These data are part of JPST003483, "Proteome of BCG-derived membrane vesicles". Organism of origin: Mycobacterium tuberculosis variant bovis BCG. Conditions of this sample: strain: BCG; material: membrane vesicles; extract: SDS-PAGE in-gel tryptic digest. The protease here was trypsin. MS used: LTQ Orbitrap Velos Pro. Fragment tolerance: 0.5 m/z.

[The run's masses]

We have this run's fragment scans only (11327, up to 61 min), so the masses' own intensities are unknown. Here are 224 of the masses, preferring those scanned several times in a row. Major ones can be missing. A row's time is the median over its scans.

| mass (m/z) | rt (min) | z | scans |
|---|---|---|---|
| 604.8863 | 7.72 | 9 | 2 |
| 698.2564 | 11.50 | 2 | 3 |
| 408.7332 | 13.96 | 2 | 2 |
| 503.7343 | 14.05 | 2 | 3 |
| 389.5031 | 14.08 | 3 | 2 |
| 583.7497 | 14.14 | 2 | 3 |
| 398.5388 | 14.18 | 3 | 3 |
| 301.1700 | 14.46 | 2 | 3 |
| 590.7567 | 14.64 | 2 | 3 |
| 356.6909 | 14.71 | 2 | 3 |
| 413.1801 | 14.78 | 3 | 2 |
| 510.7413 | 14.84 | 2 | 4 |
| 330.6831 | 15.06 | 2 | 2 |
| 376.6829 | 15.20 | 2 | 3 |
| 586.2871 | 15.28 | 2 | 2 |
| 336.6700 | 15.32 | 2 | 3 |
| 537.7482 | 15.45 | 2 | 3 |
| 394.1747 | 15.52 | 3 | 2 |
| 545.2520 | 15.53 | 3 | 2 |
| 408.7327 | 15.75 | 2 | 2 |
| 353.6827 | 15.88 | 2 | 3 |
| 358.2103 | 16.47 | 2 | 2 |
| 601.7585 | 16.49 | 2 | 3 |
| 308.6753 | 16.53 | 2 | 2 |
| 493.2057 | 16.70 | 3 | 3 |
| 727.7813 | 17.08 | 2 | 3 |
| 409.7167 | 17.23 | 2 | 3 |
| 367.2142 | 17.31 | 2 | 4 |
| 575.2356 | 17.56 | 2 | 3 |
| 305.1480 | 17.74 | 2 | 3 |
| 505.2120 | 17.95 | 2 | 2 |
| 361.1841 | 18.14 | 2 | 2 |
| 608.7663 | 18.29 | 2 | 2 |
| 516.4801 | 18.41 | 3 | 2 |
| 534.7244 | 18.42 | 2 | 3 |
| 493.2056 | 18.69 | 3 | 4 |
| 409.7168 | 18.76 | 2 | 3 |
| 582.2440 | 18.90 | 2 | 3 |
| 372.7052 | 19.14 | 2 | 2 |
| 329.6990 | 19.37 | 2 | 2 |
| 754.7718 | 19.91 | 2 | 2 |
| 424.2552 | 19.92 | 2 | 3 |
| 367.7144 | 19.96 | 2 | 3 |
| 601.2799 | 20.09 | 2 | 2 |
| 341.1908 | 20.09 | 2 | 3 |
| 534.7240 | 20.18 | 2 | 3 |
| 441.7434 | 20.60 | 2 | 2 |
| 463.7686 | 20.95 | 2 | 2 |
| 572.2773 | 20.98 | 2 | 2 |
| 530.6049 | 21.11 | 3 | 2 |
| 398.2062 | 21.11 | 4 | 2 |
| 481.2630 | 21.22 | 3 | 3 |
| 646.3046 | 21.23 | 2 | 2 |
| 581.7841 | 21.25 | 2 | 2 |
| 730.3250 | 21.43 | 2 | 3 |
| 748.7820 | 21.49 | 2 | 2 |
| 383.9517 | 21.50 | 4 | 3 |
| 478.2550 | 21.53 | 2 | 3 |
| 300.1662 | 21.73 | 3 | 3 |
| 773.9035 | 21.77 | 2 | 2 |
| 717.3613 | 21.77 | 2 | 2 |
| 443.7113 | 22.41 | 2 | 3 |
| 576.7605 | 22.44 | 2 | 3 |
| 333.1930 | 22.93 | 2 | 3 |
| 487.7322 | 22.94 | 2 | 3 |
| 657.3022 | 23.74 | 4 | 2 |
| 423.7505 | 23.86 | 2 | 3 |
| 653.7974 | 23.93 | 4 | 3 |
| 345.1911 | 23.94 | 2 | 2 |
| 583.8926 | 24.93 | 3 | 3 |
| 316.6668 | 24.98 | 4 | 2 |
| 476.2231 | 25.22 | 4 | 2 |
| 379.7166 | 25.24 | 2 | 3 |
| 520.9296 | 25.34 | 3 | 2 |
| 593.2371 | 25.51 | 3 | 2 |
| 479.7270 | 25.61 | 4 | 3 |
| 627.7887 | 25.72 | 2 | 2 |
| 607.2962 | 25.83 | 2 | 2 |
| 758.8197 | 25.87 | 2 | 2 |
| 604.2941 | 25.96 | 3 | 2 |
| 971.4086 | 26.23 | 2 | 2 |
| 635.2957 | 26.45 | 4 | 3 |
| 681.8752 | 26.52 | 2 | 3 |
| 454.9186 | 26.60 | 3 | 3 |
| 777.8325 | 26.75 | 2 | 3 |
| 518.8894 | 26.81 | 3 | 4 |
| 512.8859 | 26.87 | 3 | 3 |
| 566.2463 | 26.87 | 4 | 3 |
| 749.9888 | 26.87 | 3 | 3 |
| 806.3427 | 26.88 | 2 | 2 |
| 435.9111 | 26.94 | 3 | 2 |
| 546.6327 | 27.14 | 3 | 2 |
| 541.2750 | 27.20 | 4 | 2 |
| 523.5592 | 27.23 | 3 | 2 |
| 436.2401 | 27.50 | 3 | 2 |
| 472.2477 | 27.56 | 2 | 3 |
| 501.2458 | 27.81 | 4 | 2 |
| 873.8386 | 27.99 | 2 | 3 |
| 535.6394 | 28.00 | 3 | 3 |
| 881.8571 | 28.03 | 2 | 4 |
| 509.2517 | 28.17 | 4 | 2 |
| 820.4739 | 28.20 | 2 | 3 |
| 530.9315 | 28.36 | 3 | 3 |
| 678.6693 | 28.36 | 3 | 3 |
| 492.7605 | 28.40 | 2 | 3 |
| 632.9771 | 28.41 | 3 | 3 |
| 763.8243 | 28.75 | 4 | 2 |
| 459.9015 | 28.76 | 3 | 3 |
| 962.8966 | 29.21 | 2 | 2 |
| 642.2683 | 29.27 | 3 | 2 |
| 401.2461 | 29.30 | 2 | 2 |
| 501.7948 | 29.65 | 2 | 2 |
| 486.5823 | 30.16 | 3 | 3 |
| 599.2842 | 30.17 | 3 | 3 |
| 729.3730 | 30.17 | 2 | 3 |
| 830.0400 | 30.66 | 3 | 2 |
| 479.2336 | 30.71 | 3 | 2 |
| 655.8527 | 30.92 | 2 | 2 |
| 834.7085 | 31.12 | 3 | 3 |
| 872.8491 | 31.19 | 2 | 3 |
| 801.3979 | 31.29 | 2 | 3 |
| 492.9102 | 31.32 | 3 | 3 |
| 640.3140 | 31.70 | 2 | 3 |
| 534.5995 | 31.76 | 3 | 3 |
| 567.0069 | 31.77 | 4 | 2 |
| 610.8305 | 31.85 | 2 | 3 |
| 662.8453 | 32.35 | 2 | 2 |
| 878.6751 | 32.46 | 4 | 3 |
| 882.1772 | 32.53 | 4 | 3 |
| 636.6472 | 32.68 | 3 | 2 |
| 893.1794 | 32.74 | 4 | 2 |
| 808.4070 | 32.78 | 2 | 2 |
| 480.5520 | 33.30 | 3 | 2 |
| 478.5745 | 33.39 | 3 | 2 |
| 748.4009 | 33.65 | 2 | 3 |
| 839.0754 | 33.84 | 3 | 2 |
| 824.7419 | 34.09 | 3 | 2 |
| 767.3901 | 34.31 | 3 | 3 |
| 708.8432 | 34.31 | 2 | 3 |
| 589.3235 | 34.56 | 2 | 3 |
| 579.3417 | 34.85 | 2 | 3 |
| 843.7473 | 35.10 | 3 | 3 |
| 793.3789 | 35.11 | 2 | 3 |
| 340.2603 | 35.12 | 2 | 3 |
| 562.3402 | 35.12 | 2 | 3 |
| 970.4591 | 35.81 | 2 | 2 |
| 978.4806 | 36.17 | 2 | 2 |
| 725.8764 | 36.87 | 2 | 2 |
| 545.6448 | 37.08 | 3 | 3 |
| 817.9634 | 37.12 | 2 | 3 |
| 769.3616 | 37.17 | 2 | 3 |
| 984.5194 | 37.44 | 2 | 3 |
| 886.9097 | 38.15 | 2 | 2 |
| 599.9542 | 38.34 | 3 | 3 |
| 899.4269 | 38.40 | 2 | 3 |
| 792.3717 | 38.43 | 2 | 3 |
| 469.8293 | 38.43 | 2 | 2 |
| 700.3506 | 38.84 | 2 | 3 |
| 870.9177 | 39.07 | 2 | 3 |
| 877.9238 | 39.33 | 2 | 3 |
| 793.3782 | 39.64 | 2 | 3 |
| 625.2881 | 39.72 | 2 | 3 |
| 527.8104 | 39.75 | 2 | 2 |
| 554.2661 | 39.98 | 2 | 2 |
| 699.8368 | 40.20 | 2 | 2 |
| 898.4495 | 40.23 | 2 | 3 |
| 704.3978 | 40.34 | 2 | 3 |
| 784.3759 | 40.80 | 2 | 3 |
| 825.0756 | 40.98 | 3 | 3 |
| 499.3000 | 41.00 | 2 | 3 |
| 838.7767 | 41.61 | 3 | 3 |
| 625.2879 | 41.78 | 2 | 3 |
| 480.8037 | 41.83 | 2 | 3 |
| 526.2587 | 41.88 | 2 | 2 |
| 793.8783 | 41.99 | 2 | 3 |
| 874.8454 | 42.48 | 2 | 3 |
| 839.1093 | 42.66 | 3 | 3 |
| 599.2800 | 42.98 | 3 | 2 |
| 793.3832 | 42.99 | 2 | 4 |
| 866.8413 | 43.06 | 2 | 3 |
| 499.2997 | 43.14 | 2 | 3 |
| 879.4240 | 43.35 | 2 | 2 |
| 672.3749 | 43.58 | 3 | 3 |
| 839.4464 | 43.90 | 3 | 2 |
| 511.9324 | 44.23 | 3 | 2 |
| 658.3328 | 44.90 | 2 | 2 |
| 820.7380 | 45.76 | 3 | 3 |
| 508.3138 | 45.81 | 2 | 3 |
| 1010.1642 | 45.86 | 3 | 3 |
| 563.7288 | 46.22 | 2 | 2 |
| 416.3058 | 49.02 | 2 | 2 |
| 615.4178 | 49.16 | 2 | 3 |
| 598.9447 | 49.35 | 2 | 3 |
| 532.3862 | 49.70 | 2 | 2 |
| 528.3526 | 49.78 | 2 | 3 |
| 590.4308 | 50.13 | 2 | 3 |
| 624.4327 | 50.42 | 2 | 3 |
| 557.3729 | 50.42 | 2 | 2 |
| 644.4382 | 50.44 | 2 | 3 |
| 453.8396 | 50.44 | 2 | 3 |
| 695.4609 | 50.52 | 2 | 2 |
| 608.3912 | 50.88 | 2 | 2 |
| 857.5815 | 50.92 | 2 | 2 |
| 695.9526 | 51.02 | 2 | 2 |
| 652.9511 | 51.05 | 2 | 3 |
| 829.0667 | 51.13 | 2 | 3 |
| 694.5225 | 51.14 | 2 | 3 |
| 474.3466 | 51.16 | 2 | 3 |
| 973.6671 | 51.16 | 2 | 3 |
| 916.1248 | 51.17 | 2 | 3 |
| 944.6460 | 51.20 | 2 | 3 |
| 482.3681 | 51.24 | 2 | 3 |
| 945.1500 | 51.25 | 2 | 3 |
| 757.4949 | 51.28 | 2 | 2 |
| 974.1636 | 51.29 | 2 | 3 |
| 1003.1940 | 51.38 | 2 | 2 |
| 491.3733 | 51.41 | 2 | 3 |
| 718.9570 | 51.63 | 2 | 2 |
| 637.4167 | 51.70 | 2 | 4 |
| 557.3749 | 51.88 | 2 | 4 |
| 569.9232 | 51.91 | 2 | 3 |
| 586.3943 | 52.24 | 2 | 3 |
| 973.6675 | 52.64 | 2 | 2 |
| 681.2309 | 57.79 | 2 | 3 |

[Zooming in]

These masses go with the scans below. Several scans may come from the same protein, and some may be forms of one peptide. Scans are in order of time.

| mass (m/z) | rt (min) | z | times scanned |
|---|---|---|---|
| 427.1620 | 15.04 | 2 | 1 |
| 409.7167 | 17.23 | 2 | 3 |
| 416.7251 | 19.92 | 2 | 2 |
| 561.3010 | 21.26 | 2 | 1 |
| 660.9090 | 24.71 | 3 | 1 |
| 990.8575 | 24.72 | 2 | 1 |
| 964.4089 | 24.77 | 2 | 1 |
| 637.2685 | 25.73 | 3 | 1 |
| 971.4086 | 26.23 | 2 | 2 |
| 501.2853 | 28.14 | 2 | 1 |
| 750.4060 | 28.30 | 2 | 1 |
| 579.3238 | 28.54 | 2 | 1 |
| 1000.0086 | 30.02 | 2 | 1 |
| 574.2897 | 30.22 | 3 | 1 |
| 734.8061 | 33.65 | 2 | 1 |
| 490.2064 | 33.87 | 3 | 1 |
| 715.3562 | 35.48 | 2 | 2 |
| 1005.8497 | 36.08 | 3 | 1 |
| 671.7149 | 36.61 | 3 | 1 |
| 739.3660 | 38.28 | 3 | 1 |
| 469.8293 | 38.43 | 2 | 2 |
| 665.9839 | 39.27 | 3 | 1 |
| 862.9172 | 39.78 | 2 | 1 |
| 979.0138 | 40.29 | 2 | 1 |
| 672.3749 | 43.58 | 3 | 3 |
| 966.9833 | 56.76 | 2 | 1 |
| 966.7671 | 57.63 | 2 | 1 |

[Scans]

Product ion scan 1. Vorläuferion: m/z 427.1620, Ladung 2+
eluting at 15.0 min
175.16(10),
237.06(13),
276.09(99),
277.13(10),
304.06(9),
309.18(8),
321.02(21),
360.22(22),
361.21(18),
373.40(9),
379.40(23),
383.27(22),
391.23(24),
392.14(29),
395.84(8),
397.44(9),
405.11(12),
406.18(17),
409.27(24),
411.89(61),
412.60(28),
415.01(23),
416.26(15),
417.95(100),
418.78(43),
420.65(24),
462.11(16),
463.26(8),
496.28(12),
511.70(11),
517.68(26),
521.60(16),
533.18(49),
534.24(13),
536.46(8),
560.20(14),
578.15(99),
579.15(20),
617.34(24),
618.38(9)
Ion assignments: no assignments
Best hit: unassigned

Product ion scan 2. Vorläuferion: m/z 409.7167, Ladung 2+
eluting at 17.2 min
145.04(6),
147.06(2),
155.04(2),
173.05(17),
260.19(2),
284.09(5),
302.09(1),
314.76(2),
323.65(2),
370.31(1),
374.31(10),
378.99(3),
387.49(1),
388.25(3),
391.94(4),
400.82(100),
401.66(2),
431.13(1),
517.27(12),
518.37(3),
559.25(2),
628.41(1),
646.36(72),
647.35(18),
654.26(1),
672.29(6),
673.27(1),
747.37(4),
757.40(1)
Ion assignments:
- a2, 145.04
- y1, 147.06
- b2-H2O, 155.04
- b2, 173.05
- y2, 260.19
- b3-H2O, 284.09
- b3, 302.09
- y6++, 374.31
- y3, 388.25
- precursor-H2O++, 400.82
- b4, 431.13
- y4, 517.27
- y4 isotope, 518.37
- b5, 559.25
- y5, 646.36
- y5 isotope, 647.35
- b6-H2O, 654.26
- b6, 672.29
- b6 isotope, 673.27
- y6, 747.37
Best hit: ATEEQLK (prob. 0.99)
Source protein: Albumin (ALB, P02769, Bos taurus), a common contaminant

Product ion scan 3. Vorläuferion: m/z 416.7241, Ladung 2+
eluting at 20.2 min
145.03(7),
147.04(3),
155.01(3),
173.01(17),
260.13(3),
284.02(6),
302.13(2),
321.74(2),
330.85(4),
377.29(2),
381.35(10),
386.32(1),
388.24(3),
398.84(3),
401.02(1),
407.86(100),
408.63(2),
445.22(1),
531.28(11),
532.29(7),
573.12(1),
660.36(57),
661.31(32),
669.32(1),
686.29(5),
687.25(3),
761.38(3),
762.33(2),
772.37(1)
Relative to scan 2, this peptide measures about 14.01 Da heavier. Shared peaks include that scan's b2, b3, y1, y2 and y3. Shifted by that mass: that scan's b4 to 445.22, b6 to 686.29, y4 to 531.28, y5 to 660.36, y6 to 761.38.
Ion assignments:
- a2, 145.03
- y1, 147.04
- b2-H2O, 155.01
- b2, 173.01
- y2, 260.13
- b3-H2O, 284.02
- b3, 302.13
- y5-H2O++, 321.74
- y5++, 330.85
- y6++, 381.35
- y3, 388.24
- precursor-H2O++, 407.86
- b4, 445.22
- y4, 531.28
- y5, 660.36
- y5 isotope, 661.31
- b6-NH3, 669.32
- b6, 686.29
- b6 isotope, 687.25
- y6, 761.38
- y6 isotope, 762.33
Best hit: ATEE[Methyl]QLK (prob. 0.90)
Source protein: Albumin (ALB, P02769, Bos taurus), a common contaminant

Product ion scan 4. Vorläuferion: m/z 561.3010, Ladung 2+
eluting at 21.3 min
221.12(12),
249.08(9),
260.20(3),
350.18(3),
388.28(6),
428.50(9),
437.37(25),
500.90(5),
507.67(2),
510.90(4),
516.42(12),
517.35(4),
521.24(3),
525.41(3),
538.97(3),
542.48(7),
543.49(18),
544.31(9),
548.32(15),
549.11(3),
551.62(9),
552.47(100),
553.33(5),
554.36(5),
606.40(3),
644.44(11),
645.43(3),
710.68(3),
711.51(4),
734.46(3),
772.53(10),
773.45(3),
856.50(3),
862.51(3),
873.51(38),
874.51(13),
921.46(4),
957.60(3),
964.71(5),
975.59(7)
Ion assignments:
- a2, 221.12
- b2, 249.08
- y2, 260.20
- b3, 350.18
- y3, 388.28
- y7-H2O++, 428.50
- y7++, 437.37
- y8++, 510.90
- y4, 516.42
- y4 isotope, 517.35
- precursor-H2O++, 552.47
- b5, 606.40
- y5, 644.44
- y5 isotope, 645.43
- b6, 734.46
- y6, 772.53
- y6 isotope, 773.45
- y7-NH3, 856.50
- b7, 862.51
- y7, 873.51
- y7 isotope, 874.51
- b8-H2O, 957.60
- b8, 975.59
Best hit: TFTQQQQLK (prob. 0.99)
Source protein: UPF0182 protein MT0070 (MT0070, P9WFL4) (or a close relative)

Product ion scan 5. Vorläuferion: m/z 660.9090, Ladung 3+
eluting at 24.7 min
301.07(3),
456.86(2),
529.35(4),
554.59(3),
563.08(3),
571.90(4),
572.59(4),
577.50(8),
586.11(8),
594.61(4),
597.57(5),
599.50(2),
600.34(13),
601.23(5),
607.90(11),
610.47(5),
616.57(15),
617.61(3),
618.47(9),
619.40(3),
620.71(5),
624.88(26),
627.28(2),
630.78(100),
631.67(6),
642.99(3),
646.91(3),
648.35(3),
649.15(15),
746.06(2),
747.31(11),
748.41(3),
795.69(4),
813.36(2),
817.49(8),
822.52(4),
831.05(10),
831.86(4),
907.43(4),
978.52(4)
Ion assignments:
- y5, 529.35
- y6, 600.34
- y6 isotope, 601.23
- y16+++, 607.90
- y11++, 618.47
- b5, 630.78
- b5 isotope, 631.67
- b6, 746.06
- y7, 747.31
- y7 isotope, 748.41
- y15++, 831.05
- y8, 907.43
- y9, 978.52
Best hit: C[Carbamidomethyl]C[Carbamidomethyl]AADDKEAC[Carbamidomethyl]FAVEGPK plus an iron(III) ion in place of three protons (+52.911 Da), site not determined (prob. 0.90)
Source protein: Albumin (ALB, P02769, Bos taurus), a common contaminant

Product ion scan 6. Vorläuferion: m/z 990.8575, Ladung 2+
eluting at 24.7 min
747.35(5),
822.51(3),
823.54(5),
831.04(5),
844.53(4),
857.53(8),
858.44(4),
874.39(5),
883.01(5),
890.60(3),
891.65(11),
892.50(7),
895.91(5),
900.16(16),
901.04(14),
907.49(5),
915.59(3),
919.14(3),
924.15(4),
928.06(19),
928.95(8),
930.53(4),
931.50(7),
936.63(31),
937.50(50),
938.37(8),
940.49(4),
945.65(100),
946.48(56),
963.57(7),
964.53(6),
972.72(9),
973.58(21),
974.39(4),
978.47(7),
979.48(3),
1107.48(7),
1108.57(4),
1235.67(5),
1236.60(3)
Ion assignments:
- y7, 747.35
- y8, 907.49
- y9, 978.47
- y9 isotope, 979.48
- y10, 1107.48
- y10 isotope, 1108.57
- y11, 1235.67
- y11 isotope, 1236.60
Best hit: C[Carbamidomethyl]C[Carbamidomethyl]AADDKEAC[Carbamidomethyl]FAVEGPK + an iron(III) ion in place of three protons (+52.911 Da) (site open) (prob. 0.40) or something unlisted (prob. 0.60)
Source protein: Albumin (ALB, P02769, Bos taurus), a common contaminant, if the peptide is right

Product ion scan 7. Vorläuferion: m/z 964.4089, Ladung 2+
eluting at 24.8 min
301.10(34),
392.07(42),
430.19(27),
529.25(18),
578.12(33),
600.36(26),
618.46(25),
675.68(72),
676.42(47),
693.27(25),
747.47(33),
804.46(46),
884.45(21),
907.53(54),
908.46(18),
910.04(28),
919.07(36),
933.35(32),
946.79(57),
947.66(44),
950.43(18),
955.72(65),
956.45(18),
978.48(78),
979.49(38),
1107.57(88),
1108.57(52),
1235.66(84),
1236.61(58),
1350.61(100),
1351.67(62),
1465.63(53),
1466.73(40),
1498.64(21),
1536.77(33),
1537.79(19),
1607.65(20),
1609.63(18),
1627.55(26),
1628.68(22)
Compared with scan 5, this peptide measures about 52.90 Da lighter. Recurring here: scan 5's y5, y6, y7, y8, y9 and y11++. Shifted by that mass, divided by the ion's charge: that scan's b5 to 578.12, b6 to 693.27, y15++ to 804.46.
Ion assignments:
- y3, 301.10
- b3, 392.07
- y4, 430.19
- y5, 529.25
- b5, 578.12
- y6, 600.36
- y11++, 618.46
- y12++, 675.68
- b6, 693.27
- y7, 747.47
- y15++, 804.46
- y16++, 884.45
- y8, 907.53
- y8 isotope, 908.46
- b8-NH3, 933.35
- b8, 950.43
- precursor-H2O++, 955.72
- y9, 978.48
- y9 isotope, 979.49
- y10, 1107.57
- y10 isotope, 1108.57
- y11, 1235.66
- y11 isotope, 1236.61
- y12, 1350.61
- y12 isotope, 1351.67
- y13, 1465.63
- y13 isotope, 1466.73
- b13, 1498.64
- y14, 1536.77
- y14 isotope, 1537.79
- y15, 1607.65
- b14-H2O, 1609.63
- b14, 1627.55
- b14 isotope, 1628.68
Best hit: C[Carbamidomethyl]C[Carbamidomethyl]AADDKEAC[Carbamidomethyl]FAVEGPK (prob. 0.99)
Source protein: Albumin (ALB, P02769, Bos taurus), a common contaminant

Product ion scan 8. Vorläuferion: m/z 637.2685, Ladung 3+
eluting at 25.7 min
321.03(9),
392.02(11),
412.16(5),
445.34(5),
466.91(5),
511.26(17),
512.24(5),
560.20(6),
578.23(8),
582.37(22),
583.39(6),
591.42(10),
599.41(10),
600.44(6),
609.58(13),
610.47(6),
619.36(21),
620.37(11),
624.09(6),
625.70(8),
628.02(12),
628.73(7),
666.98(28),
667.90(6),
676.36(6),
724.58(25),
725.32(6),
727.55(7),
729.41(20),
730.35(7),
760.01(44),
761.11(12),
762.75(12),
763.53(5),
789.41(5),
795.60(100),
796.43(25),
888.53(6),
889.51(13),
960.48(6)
Relative to scan 7, this peptide measures about 18.02 Da lighter. Shared peaks include that scan's b3 and b5. Shifted by that mass: scan 7's y4 to 412.16, y6 to 582.37, y7 to 729.41, y8 to 889.51, y9 to 960.48.
Ion assignments:
- b2, 321.03
- b3, 392.02
- y4, 412.16
- y5 or b9++, 511.26
- b5-H2O, 560.20
- b5, 578.23
- y6, 582.37
- y6 isotope, 583.39
- b10++, 591.42
- y11++, 609.58
- y12++, 666.98
- y13++, 724.58
- y7, 729.41
- y7 isotope, 730.35
- y14++, 760.01
- y15++, 795.60
- y8, 889.51
- y9, 960.48
Best hit: C[Carbamidomethyl]C[Carbamidomethyl]AADDKEAC[Carbamidomethyl]FAVE[Dehydrated]GPK (prob. 0.85) or something unlisted (prob. 0.15)
Source protein: Albumin (ALB, P02769, Bos taurus), a common contaminant

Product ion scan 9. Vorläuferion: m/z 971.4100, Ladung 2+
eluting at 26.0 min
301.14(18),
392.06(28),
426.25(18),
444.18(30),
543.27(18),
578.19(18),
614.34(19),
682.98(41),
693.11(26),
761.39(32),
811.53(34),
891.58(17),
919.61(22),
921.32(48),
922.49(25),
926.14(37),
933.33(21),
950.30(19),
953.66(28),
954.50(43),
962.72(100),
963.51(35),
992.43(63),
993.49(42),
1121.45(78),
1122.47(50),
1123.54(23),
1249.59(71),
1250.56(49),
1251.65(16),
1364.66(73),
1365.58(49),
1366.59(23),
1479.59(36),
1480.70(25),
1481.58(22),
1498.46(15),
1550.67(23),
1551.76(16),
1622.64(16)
Against scan 7, the neutral mass is about 14.00 Da heavier. Recurring here: that scan's b3, b5, b6, b8, b13 and y3. Moved by the same mass: that scan's y4 to 444.18, y5 to 543.27, y6 to 614.34, y7 to 761.39, y8 to 921.32.
Ion assignments:
- y3, 301.14
- b3, 392.06
- y4-H2O, 426.25
- y4, 444.18
- y5, 543.27
- b5, 578.19
- y6, 614.34
- y12++, 682.98
- b6, 693.11
- y7, 761.39
- y15++, 811.53
- y16++, 891.58
- y8, 921.32
- y8 isotope, 922.49
- b8-NH3, 933.33
- b8, 950.30
- precursor-H2O++, 962.72
- y9, 992.43
- y9 isotope, 993.49
- y10, 1121.45
- y10 isotope, 1122.47
- y11, 1249.59
- y11 isotope, 1250.56
- y12, 1364.66
- y12 isotope, 1365.58
- y13, 1479.59
- y13 isotope, 1480.70
- b13, 1498.46
- y14, 1550.67
- y14 isotope, 1551.76
Best hit: C[Carbamidomethyl]C[Carbamidomethyl]AADDKEAC[Carbamidomethyl]FAVE[Methyl]GPK (prob. 0.90)
Source protein: Albumin (ALB, P02769, Bos taurus), a common contaminant

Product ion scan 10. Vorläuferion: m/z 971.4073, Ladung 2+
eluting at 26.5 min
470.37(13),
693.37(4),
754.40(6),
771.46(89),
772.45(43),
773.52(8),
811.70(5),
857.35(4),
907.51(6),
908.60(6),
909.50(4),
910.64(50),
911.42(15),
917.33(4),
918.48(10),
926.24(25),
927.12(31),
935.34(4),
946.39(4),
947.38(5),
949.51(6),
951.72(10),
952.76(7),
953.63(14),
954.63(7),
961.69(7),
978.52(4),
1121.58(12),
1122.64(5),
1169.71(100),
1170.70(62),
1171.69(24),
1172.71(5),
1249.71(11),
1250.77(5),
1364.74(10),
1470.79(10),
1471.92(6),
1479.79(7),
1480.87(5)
Ion assignments:
- b6, 693.37
- y15++, 811.70
- y8, 907.51
- b8-H2O, 946.39
- b8-NH3, 947.38
- y9, 978.52
- y10, 1121.58
- y10 isotope, 1122.64
- y11, 1249.71
- y11 isotope, 1250.77
- y12, 1364.74
- y13, 1479.79
- y13 isotope, 1480.87
Best hit: C[Carbamidomethyl]C[Carbamidomethyl]AADDKE[Methyl]AC[Carbamidomethyl]FAVEGPK (prob. 0.35) or something unlisted (prob. 0.65)
Source protein: Albumin (ALB, P02769, Bos taurus), a common contaminant, if the peptide is right

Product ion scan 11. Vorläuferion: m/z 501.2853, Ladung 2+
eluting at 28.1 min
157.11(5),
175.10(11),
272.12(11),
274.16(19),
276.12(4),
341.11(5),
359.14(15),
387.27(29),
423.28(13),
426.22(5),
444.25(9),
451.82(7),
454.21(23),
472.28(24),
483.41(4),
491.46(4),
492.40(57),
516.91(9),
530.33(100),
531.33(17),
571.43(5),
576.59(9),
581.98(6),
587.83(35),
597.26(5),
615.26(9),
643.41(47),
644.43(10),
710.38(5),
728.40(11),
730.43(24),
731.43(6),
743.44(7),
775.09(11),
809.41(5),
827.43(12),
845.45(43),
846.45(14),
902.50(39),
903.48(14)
Ion assignments:
- y1-H2O, 157.11
- y1, 175.10
- y2, 274.16
- y7++, 423.28
- y4, 472.28
- precursor-H2O++, 492.40
- b4, 530.33
- b4 isotope, 531.33
- b6-H2O, 710.38
- b6, 728.40
- b7-H2O, 809.41
- b7, 827.43
- y7, 845.45
- y7 isotope, 846.45
Best hit: RC[Propionamide]AQVVVR (prob. 0.55) or something unlisted (prob. 0.45)
Source protein: Uncharacterized protein (ERS027646_03948, A0A655FWK6), if the peptide is right

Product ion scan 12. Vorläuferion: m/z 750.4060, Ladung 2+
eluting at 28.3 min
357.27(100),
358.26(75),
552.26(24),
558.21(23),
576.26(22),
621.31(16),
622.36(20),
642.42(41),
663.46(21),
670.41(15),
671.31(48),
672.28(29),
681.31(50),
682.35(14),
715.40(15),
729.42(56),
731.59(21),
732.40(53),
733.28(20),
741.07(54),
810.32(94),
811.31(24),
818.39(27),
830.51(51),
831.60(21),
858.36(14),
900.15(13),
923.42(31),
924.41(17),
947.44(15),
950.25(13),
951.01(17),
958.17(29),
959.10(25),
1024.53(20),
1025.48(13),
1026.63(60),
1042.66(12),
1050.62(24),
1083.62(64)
Ion assignments:
- y6, 642.42
- y13++, 663.46
- b7, 670.41
- y7, 729.42
- y8, 830.51
- y8 isotope, 831.60
- b9, 858.36
- y10, 1026.63
- y11, 1083.62
Best hit: SSLEGPVTSPTGIVR (prob. 0.90)
Source protein: UPF0182 protein MT0070 (MT0070, P9WFL4) (or a close relative)

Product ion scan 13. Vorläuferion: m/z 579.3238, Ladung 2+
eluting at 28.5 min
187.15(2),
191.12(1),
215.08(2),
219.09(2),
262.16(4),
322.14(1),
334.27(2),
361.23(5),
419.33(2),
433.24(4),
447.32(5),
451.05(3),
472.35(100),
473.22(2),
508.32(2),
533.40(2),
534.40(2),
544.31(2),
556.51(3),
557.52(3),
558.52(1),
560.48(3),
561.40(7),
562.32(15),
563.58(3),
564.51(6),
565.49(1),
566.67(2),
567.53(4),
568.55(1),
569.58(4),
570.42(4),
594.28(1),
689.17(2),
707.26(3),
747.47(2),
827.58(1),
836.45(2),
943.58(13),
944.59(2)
Ion assignments:
- b2, 215.08
- y9++, 472.35
- b5-H2O, 508.32
- y7, 747.47
- y9, 943.58
- y9 isotope, 944.59
Best hit: DVPVDVTTIAK (prob. 0.85) or something unlisted (prob. 0.15)
Source protein: UPF0182 protein MT0070 (MT0070, P9WFL4) (or a close relative)

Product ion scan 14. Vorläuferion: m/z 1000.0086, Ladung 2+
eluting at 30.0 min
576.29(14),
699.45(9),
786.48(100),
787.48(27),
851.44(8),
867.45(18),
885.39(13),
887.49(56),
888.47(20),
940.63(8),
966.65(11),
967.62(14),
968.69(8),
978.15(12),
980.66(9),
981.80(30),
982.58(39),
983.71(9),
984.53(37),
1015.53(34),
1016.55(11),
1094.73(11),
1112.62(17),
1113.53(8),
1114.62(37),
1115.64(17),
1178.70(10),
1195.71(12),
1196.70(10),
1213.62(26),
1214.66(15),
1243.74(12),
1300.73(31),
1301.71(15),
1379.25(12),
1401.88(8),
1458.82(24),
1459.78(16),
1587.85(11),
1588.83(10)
Ion assignments:
- y6, 576.29
- b7, 699.45
- y8, 786.48
- y8 isotope, 787.48
- b9-H2O, 867.45
- b9, 885.39
- y9, 887.49
- y9 isotope, 888.47
- b10, 984.53
- y10, 1015.53
- y10 isotope, 1016.55
- b11, 1112.62
- b11 isotope, 1113.53
- y11, 1114.62
- y11 isotope, 1115.64
- b12-H2O, 1195.71
- b12-H2O isotope, 1196.70
- b12, 1213.62
- b12 isotope, 1214.66
- y12, 1243.74
- y13, 1300.73
- y13 isotope, 1301.71
- y14, 1401.88
- y15, 1458.82
- y15 isotope, 1459.78
- y16, 1587.85
- y16 isotope, 1588.83
Best hit: LNALEGTGEVQTPLSGDAAR (prob. 0.99)
Source protein: Amino acid deaminase/aldolase (DSJ38_18105, A0ABD7H4Z4)

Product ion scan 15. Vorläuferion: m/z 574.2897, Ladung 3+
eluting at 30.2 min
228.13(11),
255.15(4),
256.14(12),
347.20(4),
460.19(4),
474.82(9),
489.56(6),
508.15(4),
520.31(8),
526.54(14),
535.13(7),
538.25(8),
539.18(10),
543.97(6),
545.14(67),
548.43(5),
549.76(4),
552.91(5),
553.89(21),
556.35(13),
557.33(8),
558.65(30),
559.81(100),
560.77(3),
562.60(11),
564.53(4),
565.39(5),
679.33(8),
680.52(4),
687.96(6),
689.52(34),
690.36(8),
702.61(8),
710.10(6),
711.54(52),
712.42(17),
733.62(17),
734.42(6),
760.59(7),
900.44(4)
Ion assignments: no assignments
Best hit: no peptide assigned

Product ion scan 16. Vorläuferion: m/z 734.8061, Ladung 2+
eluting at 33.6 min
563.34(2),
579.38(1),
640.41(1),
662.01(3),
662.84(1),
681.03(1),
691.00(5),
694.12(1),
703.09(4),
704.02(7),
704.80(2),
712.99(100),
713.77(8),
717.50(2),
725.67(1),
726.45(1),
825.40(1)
Ion assignments: no assignments
Best hit: TVM[Oxidation]ENFVAFVDK with an iron(III) ion in place of three protons (+52.911 Da) (unlocalised) (prob. 0.30) or something unlisted (prob. 0.70)
Source protein: Albumin (ALB, P02769, Bos taurus), a common contaminant, if the peptide is right

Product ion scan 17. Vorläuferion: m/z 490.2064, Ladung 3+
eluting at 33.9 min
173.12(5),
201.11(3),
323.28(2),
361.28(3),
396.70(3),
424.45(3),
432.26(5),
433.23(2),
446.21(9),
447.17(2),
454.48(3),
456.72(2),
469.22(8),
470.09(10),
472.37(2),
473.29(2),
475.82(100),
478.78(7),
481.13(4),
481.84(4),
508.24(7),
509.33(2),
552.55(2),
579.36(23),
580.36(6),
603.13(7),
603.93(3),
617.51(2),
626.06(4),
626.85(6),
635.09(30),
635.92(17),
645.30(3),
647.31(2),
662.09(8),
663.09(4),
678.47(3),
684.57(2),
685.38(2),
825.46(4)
Ion assignments:
- a2, 173.12
- b2, 201.11
- y3, 361.28
- y8++, 470.09
- y4, 508.24
- y4 isotope, 509.33
- y5, 579.36
- y5 isotope, 580.36
- y10++, 635.09
- y6, 678.47
- y7, 825.46
Best hit: TVM[Oxidation]ENFVAFVDK and an iron(III) ion in place of three protons (+52.911 Da), position not fixed by the fragments (prob. 0.90)
Source protein: Albumin (ALB, P02769, Bos taurus), a common contaminant

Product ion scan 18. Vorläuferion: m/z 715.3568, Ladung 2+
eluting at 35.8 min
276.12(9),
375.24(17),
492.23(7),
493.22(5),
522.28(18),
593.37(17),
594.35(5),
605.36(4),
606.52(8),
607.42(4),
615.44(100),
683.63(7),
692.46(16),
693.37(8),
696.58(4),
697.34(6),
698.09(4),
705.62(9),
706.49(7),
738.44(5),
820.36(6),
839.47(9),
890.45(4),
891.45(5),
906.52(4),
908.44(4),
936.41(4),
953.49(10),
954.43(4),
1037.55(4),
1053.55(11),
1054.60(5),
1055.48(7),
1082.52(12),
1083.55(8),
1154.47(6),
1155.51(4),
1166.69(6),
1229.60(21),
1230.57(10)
Ion assignments: no assignments
Best hit: no reliable match

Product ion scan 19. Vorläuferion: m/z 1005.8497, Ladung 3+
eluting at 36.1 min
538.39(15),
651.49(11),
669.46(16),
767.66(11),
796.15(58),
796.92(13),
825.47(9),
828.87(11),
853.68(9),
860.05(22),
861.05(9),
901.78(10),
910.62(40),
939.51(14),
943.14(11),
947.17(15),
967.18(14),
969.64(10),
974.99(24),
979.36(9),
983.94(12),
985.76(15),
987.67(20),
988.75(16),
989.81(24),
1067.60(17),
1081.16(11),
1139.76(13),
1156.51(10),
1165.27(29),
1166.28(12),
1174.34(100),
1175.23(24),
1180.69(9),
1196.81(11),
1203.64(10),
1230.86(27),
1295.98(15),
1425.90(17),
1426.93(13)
Ion assignments:
- b5-H2O, 538.39
- b6-H2O, 651.49
- b6, 669.46
- y13++, 767.66
- y14++, 796.15
- y7, 825.47
- y15++, 860.05
- y16++, 910.62
- y8, 939.51
- y17++, 967.18
- b18++, 974.99
- y9, 1067.60
- b21++, 1139.76
- y21-H2O++, 1165.27
- y21++, 1174.34
- y10, 1180.69
- b11, 1196.81
- y22++, 1230.86
- b13, 1425.90
- b13 isotope, 1426.93
Best hit: LTVLELPTDTLTQGPQQIQNSM[Oxidation]ISDTR (prob. 0.90)
Source protein: UPF0182 protein MT0070 (MT0070, P9WFL4) (or a close relative)

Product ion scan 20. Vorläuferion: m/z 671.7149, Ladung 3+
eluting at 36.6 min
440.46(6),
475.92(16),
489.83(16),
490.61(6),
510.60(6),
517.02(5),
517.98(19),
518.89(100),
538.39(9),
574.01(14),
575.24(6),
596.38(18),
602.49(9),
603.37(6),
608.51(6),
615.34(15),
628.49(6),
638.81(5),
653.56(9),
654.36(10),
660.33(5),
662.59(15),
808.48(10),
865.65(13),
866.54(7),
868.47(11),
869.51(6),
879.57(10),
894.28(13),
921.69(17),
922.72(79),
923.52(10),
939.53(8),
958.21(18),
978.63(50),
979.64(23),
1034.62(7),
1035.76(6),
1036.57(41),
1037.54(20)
Ion assignments:
- b15+++, 475.92
- b11++, 517.98
- y12++, 518.89
- y9, 865.65
- y9 isotope, 866.54
- y10, 922.72
- y10 isotope, 923.52
- b11, 1034.62
- y12, 1036.57
- y12 isotope, 1037.54
Best hit: RPGAKT[Dehydrated]VTALGGGYLASGVGAK (prob. 0.15) or RPGAKTVT[Dehydrated]ALGGGYLASGVGAK (prob. 0.15) or something unlisted (prob. 0.70)
Source protein: Amino acid deaminase/aldolase (DSJ38_18105, A0ABD7H4Z4), if the peptide is right

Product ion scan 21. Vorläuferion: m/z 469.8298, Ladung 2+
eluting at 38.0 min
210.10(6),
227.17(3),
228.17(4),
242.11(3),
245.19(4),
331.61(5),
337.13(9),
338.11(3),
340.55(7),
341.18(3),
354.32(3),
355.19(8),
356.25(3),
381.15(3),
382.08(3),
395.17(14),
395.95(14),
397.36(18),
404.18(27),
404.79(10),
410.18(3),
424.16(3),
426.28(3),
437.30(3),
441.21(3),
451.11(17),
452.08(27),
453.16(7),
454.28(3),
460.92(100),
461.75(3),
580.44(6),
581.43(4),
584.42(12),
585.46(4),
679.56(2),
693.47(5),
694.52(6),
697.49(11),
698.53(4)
Ion assignments: no assignments
Best hit: unassigned

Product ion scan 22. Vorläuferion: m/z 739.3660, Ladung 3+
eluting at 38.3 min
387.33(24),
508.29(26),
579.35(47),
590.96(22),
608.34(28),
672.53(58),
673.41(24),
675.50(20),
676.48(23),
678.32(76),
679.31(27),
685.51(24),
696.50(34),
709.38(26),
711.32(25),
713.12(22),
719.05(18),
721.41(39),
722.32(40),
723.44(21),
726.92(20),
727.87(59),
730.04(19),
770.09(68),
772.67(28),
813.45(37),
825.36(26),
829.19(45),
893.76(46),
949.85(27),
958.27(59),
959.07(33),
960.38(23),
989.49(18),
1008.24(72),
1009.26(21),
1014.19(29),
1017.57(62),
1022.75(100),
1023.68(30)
Against scan 17, the neutral mass is about 747.48 Da heavier. Shared peaks include scan 17's y4, y5, y6 and y7.
Ion assignments:
- y4, 508.29
- y5, 579.35
- y10++, 608.34
- y6, 678.32
- y6 isotope, 679.31
- b12++, 696.50
- b13++, 770.09
- y13++, 772.67
- y7, 825.36
- y14++, 829.19
- y15++, 893.76
- y16++, 958.27
- y17++, 1022.75
Best hit: ATEEQ[Deamidated]LKTVM[Oxidation]ENFVAFVDK (prob. 0.55) or ATEEQLKTVM[Oxidation]EN[Deamidated]FVAFVDK (prob. 0.35)
Source protein: Albumin (ALB, P02769, Bos taurus), a common contaminant

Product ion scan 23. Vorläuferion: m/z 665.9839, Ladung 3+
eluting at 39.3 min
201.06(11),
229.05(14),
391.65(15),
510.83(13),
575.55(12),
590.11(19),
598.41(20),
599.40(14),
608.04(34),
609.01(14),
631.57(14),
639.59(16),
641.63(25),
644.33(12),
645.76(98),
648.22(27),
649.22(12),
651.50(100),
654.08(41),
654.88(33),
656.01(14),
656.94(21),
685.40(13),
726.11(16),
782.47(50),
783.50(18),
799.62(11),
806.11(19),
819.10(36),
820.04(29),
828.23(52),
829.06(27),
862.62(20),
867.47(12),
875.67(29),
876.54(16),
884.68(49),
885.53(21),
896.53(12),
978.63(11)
Ion assignments:
- a2, 201.06
- b2, 229.05
- y6, 598.41
- b11++, 608.04
- y7, 685.40
- y14++, 726.11
- y8, 782.47
- y8 isotope, 783.50
- y15++, 799.62
- y16-H2O++, 819.10
- y16++, 828.23
- y17++, 884.68
- y9, 896.53
Best hit: DLLGFVDGTENPSGPIAIK with an iron(III) ion in place of three protons (+52.911 Da); the site is not settled (prob. 0.90)
Source protein: Dye-decolorizing peroxidase (dyp, I6Y4U9)

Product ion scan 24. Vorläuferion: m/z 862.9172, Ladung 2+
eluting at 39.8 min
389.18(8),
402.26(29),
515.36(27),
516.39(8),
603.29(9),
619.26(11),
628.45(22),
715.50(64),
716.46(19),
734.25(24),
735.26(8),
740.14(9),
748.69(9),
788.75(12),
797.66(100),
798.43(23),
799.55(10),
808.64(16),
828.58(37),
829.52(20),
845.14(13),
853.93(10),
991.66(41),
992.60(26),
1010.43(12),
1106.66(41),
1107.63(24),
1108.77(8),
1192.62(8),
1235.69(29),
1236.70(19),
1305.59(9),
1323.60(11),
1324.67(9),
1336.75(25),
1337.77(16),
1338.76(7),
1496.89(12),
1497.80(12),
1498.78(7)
Ion assignments:
- b3, 389.18
- y3, 402.26
- y4, 515.36
- y4 isotope, 516.39
- b5, 619.26
- y5, 628.45
- y6, 715.50
- y6 isotope, 716.46
- b6, 734.25
- b6 isotope, 735.26
- y12-H2O++, 740.14
- y13++, 797.66
- y7, 828.58
- y7 isotope, 829.52
- precursor-H2O++, 853.93
- y8, 991.66
- y8 isotope, 992.60
- b8, 1010.43
- y9, 1106.66
- y9 isotope, 1107.63
- b10-H2O, 1192.62
- y10, 1235.69
- y10 isotope, 1236.70
- b11-H2O, 1305.59
- b11, 1323.60
- b11 isotope, 1324.67
- y11, 1336.75
- y11 isotope, 1337.77
- y12, 1496.89
- y12 isotope, 1497.80
Best hit: MPC[Carbamidomethyl]TEDYLSLILNR (prob. 0.99)
Source protein: Albumin (ALB, P02769, Bos taurus), a common contaminant

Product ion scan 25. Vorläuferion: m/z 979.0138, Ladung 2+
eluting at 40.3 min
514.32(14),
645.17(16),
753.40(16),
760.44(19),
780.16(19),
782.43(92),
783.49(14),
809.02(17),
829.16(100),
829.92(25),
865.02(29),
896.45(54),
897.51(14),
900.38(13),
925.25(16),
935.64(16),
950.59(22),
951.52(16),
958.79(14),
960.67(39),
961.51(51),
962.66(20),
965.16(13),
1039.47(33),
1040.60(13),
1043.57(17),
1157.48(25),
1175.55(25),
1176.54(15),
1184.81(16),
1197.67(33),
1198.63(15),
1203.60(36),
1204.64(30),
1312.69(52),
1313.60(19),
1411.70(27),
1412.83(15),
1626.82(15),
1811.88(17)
Relative to scan 23, this peptide measures about 38.92 Da lighter. The peaks in common include scan 23's y8 and y9. Shifted by that mass, divided by the ion's charge: that scan's y15++ to 780.16, y17++ to 865.02.
Ion assignments:
- b7, 760.44
- y15++, 780.16
- y8, 782.43
- y8 isotope, 783.49
- y17++, 865.02
- y9, 896.45
- y9 isotope, 897.51
- b9-H2O, 900.38
- y10, 1039.47
- y10 isotope, 1040.60
- b10-H2O, 1043.57
- b11-H2O, 1157.48
- b11, 1175.55
- b11 isotope, 1176.54
- y12, 1197.67
- y12 isotope, 1198.63
- y13, 1312.69
- y13 isotope, 1313.60
- y14, 1411.70
- y14 isotope, 1412.83
- b16, 1626.82
Best hit: DLLGFVDGTE[Methyl]NPSGPIAIK (prob. 0.90)
Source protein: Dye-decolorizing peroxidase (dyp, I6Y4U9)

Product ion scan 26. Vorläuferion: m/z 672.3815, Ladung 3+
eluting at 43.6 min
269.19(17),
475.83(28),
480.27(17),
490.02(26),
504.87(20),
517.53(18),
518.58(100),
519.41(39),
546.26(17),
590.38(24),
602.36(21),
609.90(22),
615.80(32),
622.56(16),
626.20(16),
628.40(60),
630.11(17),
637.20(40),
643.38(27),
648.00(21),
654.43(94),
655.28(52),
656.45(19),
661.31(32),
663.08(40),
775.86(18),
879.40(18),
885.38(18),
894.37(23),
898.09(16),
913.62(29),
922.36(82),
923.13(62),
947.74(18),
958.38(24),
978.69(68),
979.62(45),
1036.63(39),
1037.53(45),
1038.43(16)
Ion assignments: no assignments
Best hit: no reliable match

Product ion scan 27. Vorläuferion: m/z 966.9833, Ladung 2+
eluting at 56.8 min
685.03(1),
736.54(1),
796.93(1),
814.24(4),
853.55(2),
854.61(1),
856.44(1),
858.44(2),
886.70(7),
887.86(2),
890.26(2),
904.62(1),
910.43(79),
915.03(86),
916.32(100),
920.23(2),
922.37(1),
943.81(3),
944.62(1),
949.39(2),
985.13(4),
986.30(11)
Ion assignments: no assignments
Best hit: unknown

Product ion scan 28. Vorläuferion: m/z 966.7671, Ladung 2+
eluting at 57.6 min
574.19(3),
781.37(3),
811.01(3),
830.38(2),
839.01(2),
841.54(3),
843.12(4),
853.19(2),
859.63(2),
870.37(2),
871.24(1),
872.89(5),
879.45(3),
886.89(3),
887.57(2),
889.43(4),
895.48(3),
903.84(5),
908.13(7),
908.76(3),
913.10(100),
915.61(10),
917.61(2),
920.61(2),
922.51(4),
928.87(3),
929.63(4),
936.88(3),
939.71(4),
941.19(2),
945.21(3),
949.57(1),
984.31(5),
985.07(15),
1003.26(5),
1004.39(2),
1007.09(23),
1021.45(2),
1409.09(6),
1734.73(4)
Ion assignments: no assignments
Best hit: unassigned

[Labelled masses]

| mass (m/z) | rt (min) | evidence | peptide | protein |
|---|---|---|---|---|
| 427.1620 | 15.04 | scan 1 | not assigned | - |
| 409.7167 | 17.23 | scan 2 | ATEEQLK | ALB of Bos taurus, a contaminant |
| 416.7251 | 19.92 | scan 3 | ATEE[Methyl]QLK | ALB of Bos taurus, a contaminant |
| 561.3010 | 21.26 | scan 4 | TFTQQQQLK | MT0070 (or a close relative) |
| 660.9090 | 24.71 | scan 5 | C[Carbamidomethyl]C[Carbamidomethyl]AADDKEAC[Carbamidomethyl]FAVEGPK with an iron(III) ion in place of three protons (+52.911 Da) (unlocalised) | ALB of Bos taurus, a contaminant |
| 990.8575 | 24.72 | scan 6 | C[Carbamidomethyl]C[Carbamidomethyl]AADDKEAC[Carbamidomethyl]FAVEGPK + an iron(III) ion in place of three protons (+52.911 Da) (site open) (only a guess) | ALB of Bos taurus, a contaminant, if the peptide is right |
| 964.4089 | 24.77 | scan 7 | C[Carbamidomethyl]C[Carbamidomethyl]AADDKEAC[Carbamidomethyl]FAVEGPK | ALB of Bos taurus, a contaminant |
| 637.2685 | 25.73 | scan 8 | C[Carbamidomethyl]C[Carbamidomethyl]AADDKEAC[Carbamidomethyl]FAVE[Dehydrated]GPK | ALB of Bos taurus, a contaminant |
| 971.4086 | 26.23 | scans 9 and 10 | C[Carbamidomethyl]C[Carbamidomethyl]AADDKEAC[Carbamidomethyl]FAVE[Methyl]GPK | ALB of Bos taurus, a contaminant |
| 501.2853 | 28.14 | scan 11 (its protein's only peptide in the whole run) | RC[Propionamide]AQVVVR (uncertain) | Uncharacterized protein (A0A655FWK6), if the peptide is right (rests on one peptide) |
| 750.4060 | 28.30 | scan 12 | SSLEGPVTSPTGIVR | MT0070 (or a close relative) |
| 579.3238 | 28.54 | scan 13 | DVPVDVTTIAK | MT0070 (or a close relative) |
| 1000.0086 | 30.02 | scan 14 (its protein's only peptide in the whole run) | LNALEGTGEVQTPLSGDAAR | Amino acid deaminase/aldolase (A0ABD7H4Z4) (rests on one peptide) |
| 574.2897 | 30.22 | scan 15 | not assigned | - |
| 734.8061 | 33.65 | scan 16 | TVM[Oxidation]ENFVAFVDK, carrying an iron(III) ion in place of three protons (+52.911 Da) at an undetermined site (only a guess) | ALB of Bos taurus, a contaminant, if the peptide is right |
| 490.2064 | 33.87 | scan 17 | TVM[Oxidation]ENFVAFVDK with an iron(III) ion in place of three protons (+52.911 Da) (unlocalised) | ALB of Bos taurus, a contaminant |
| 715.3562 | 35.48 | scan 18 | not assigned | - |
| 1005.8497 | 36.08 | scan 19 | LTVLELPTDTLTQGPQQIQNSM[Oxidation]ISDTR | MT0070 (or a close relative) |
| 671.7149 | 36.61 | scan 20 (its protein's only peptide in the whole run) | RPGAKT[Dehydrated]VTALGGGYLASGVGAK (only a guess) | Amino acid deaminase/aldolase (A0ABD7H4Z4), if the peptide is right (rests on one peptide) |
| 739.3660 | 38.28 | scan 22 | ATEEQ[Deamidated]LKTVM[Oxidation]ENFVAFVDK (site uncertain) | ALB of Bos taurus, a contaminant |
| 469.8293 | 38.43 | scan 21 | not assigned | - |
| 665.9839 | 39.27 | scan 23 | DLLGFVDGTENPSGPIAIK, carrying an iron(III) ion in place of three protons (+52.911 Da) at an undetermined site | dyp |
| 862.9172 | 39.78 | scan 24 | MPC[Carbamidomethyl]TEDYLSLILNR | ALB of Bos taurus, a contaminant |
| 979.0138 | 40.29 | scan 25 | DLLGFVDGTE[Methyl]NPSGPIAIK | dyp |
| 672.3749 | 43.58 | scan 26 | not assigned | - |
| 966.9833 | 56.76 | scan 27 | not assigned | - |
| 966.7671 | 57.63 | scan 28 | not assigned | - |

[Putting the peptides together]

- Scans 2, 3, 5, 7, 8, 9, 17, 22 and 24: 5 peptides of Albumin (ALB, P02769, Bos taurus), a common contaminant. These scans cover residues 469-482 and 562-597 of its 607 residues. Scans 6, 10 and 16 may belong here too.
- Scans 4, 12, 13 and 19: 4 peptides of UPF0182 protein MT0070 (MT0070, P9WFL4). These scans cover residues 358-368, 380-388, 618-632 and 785-811 of its 979 residues. Each could also come from a close relative.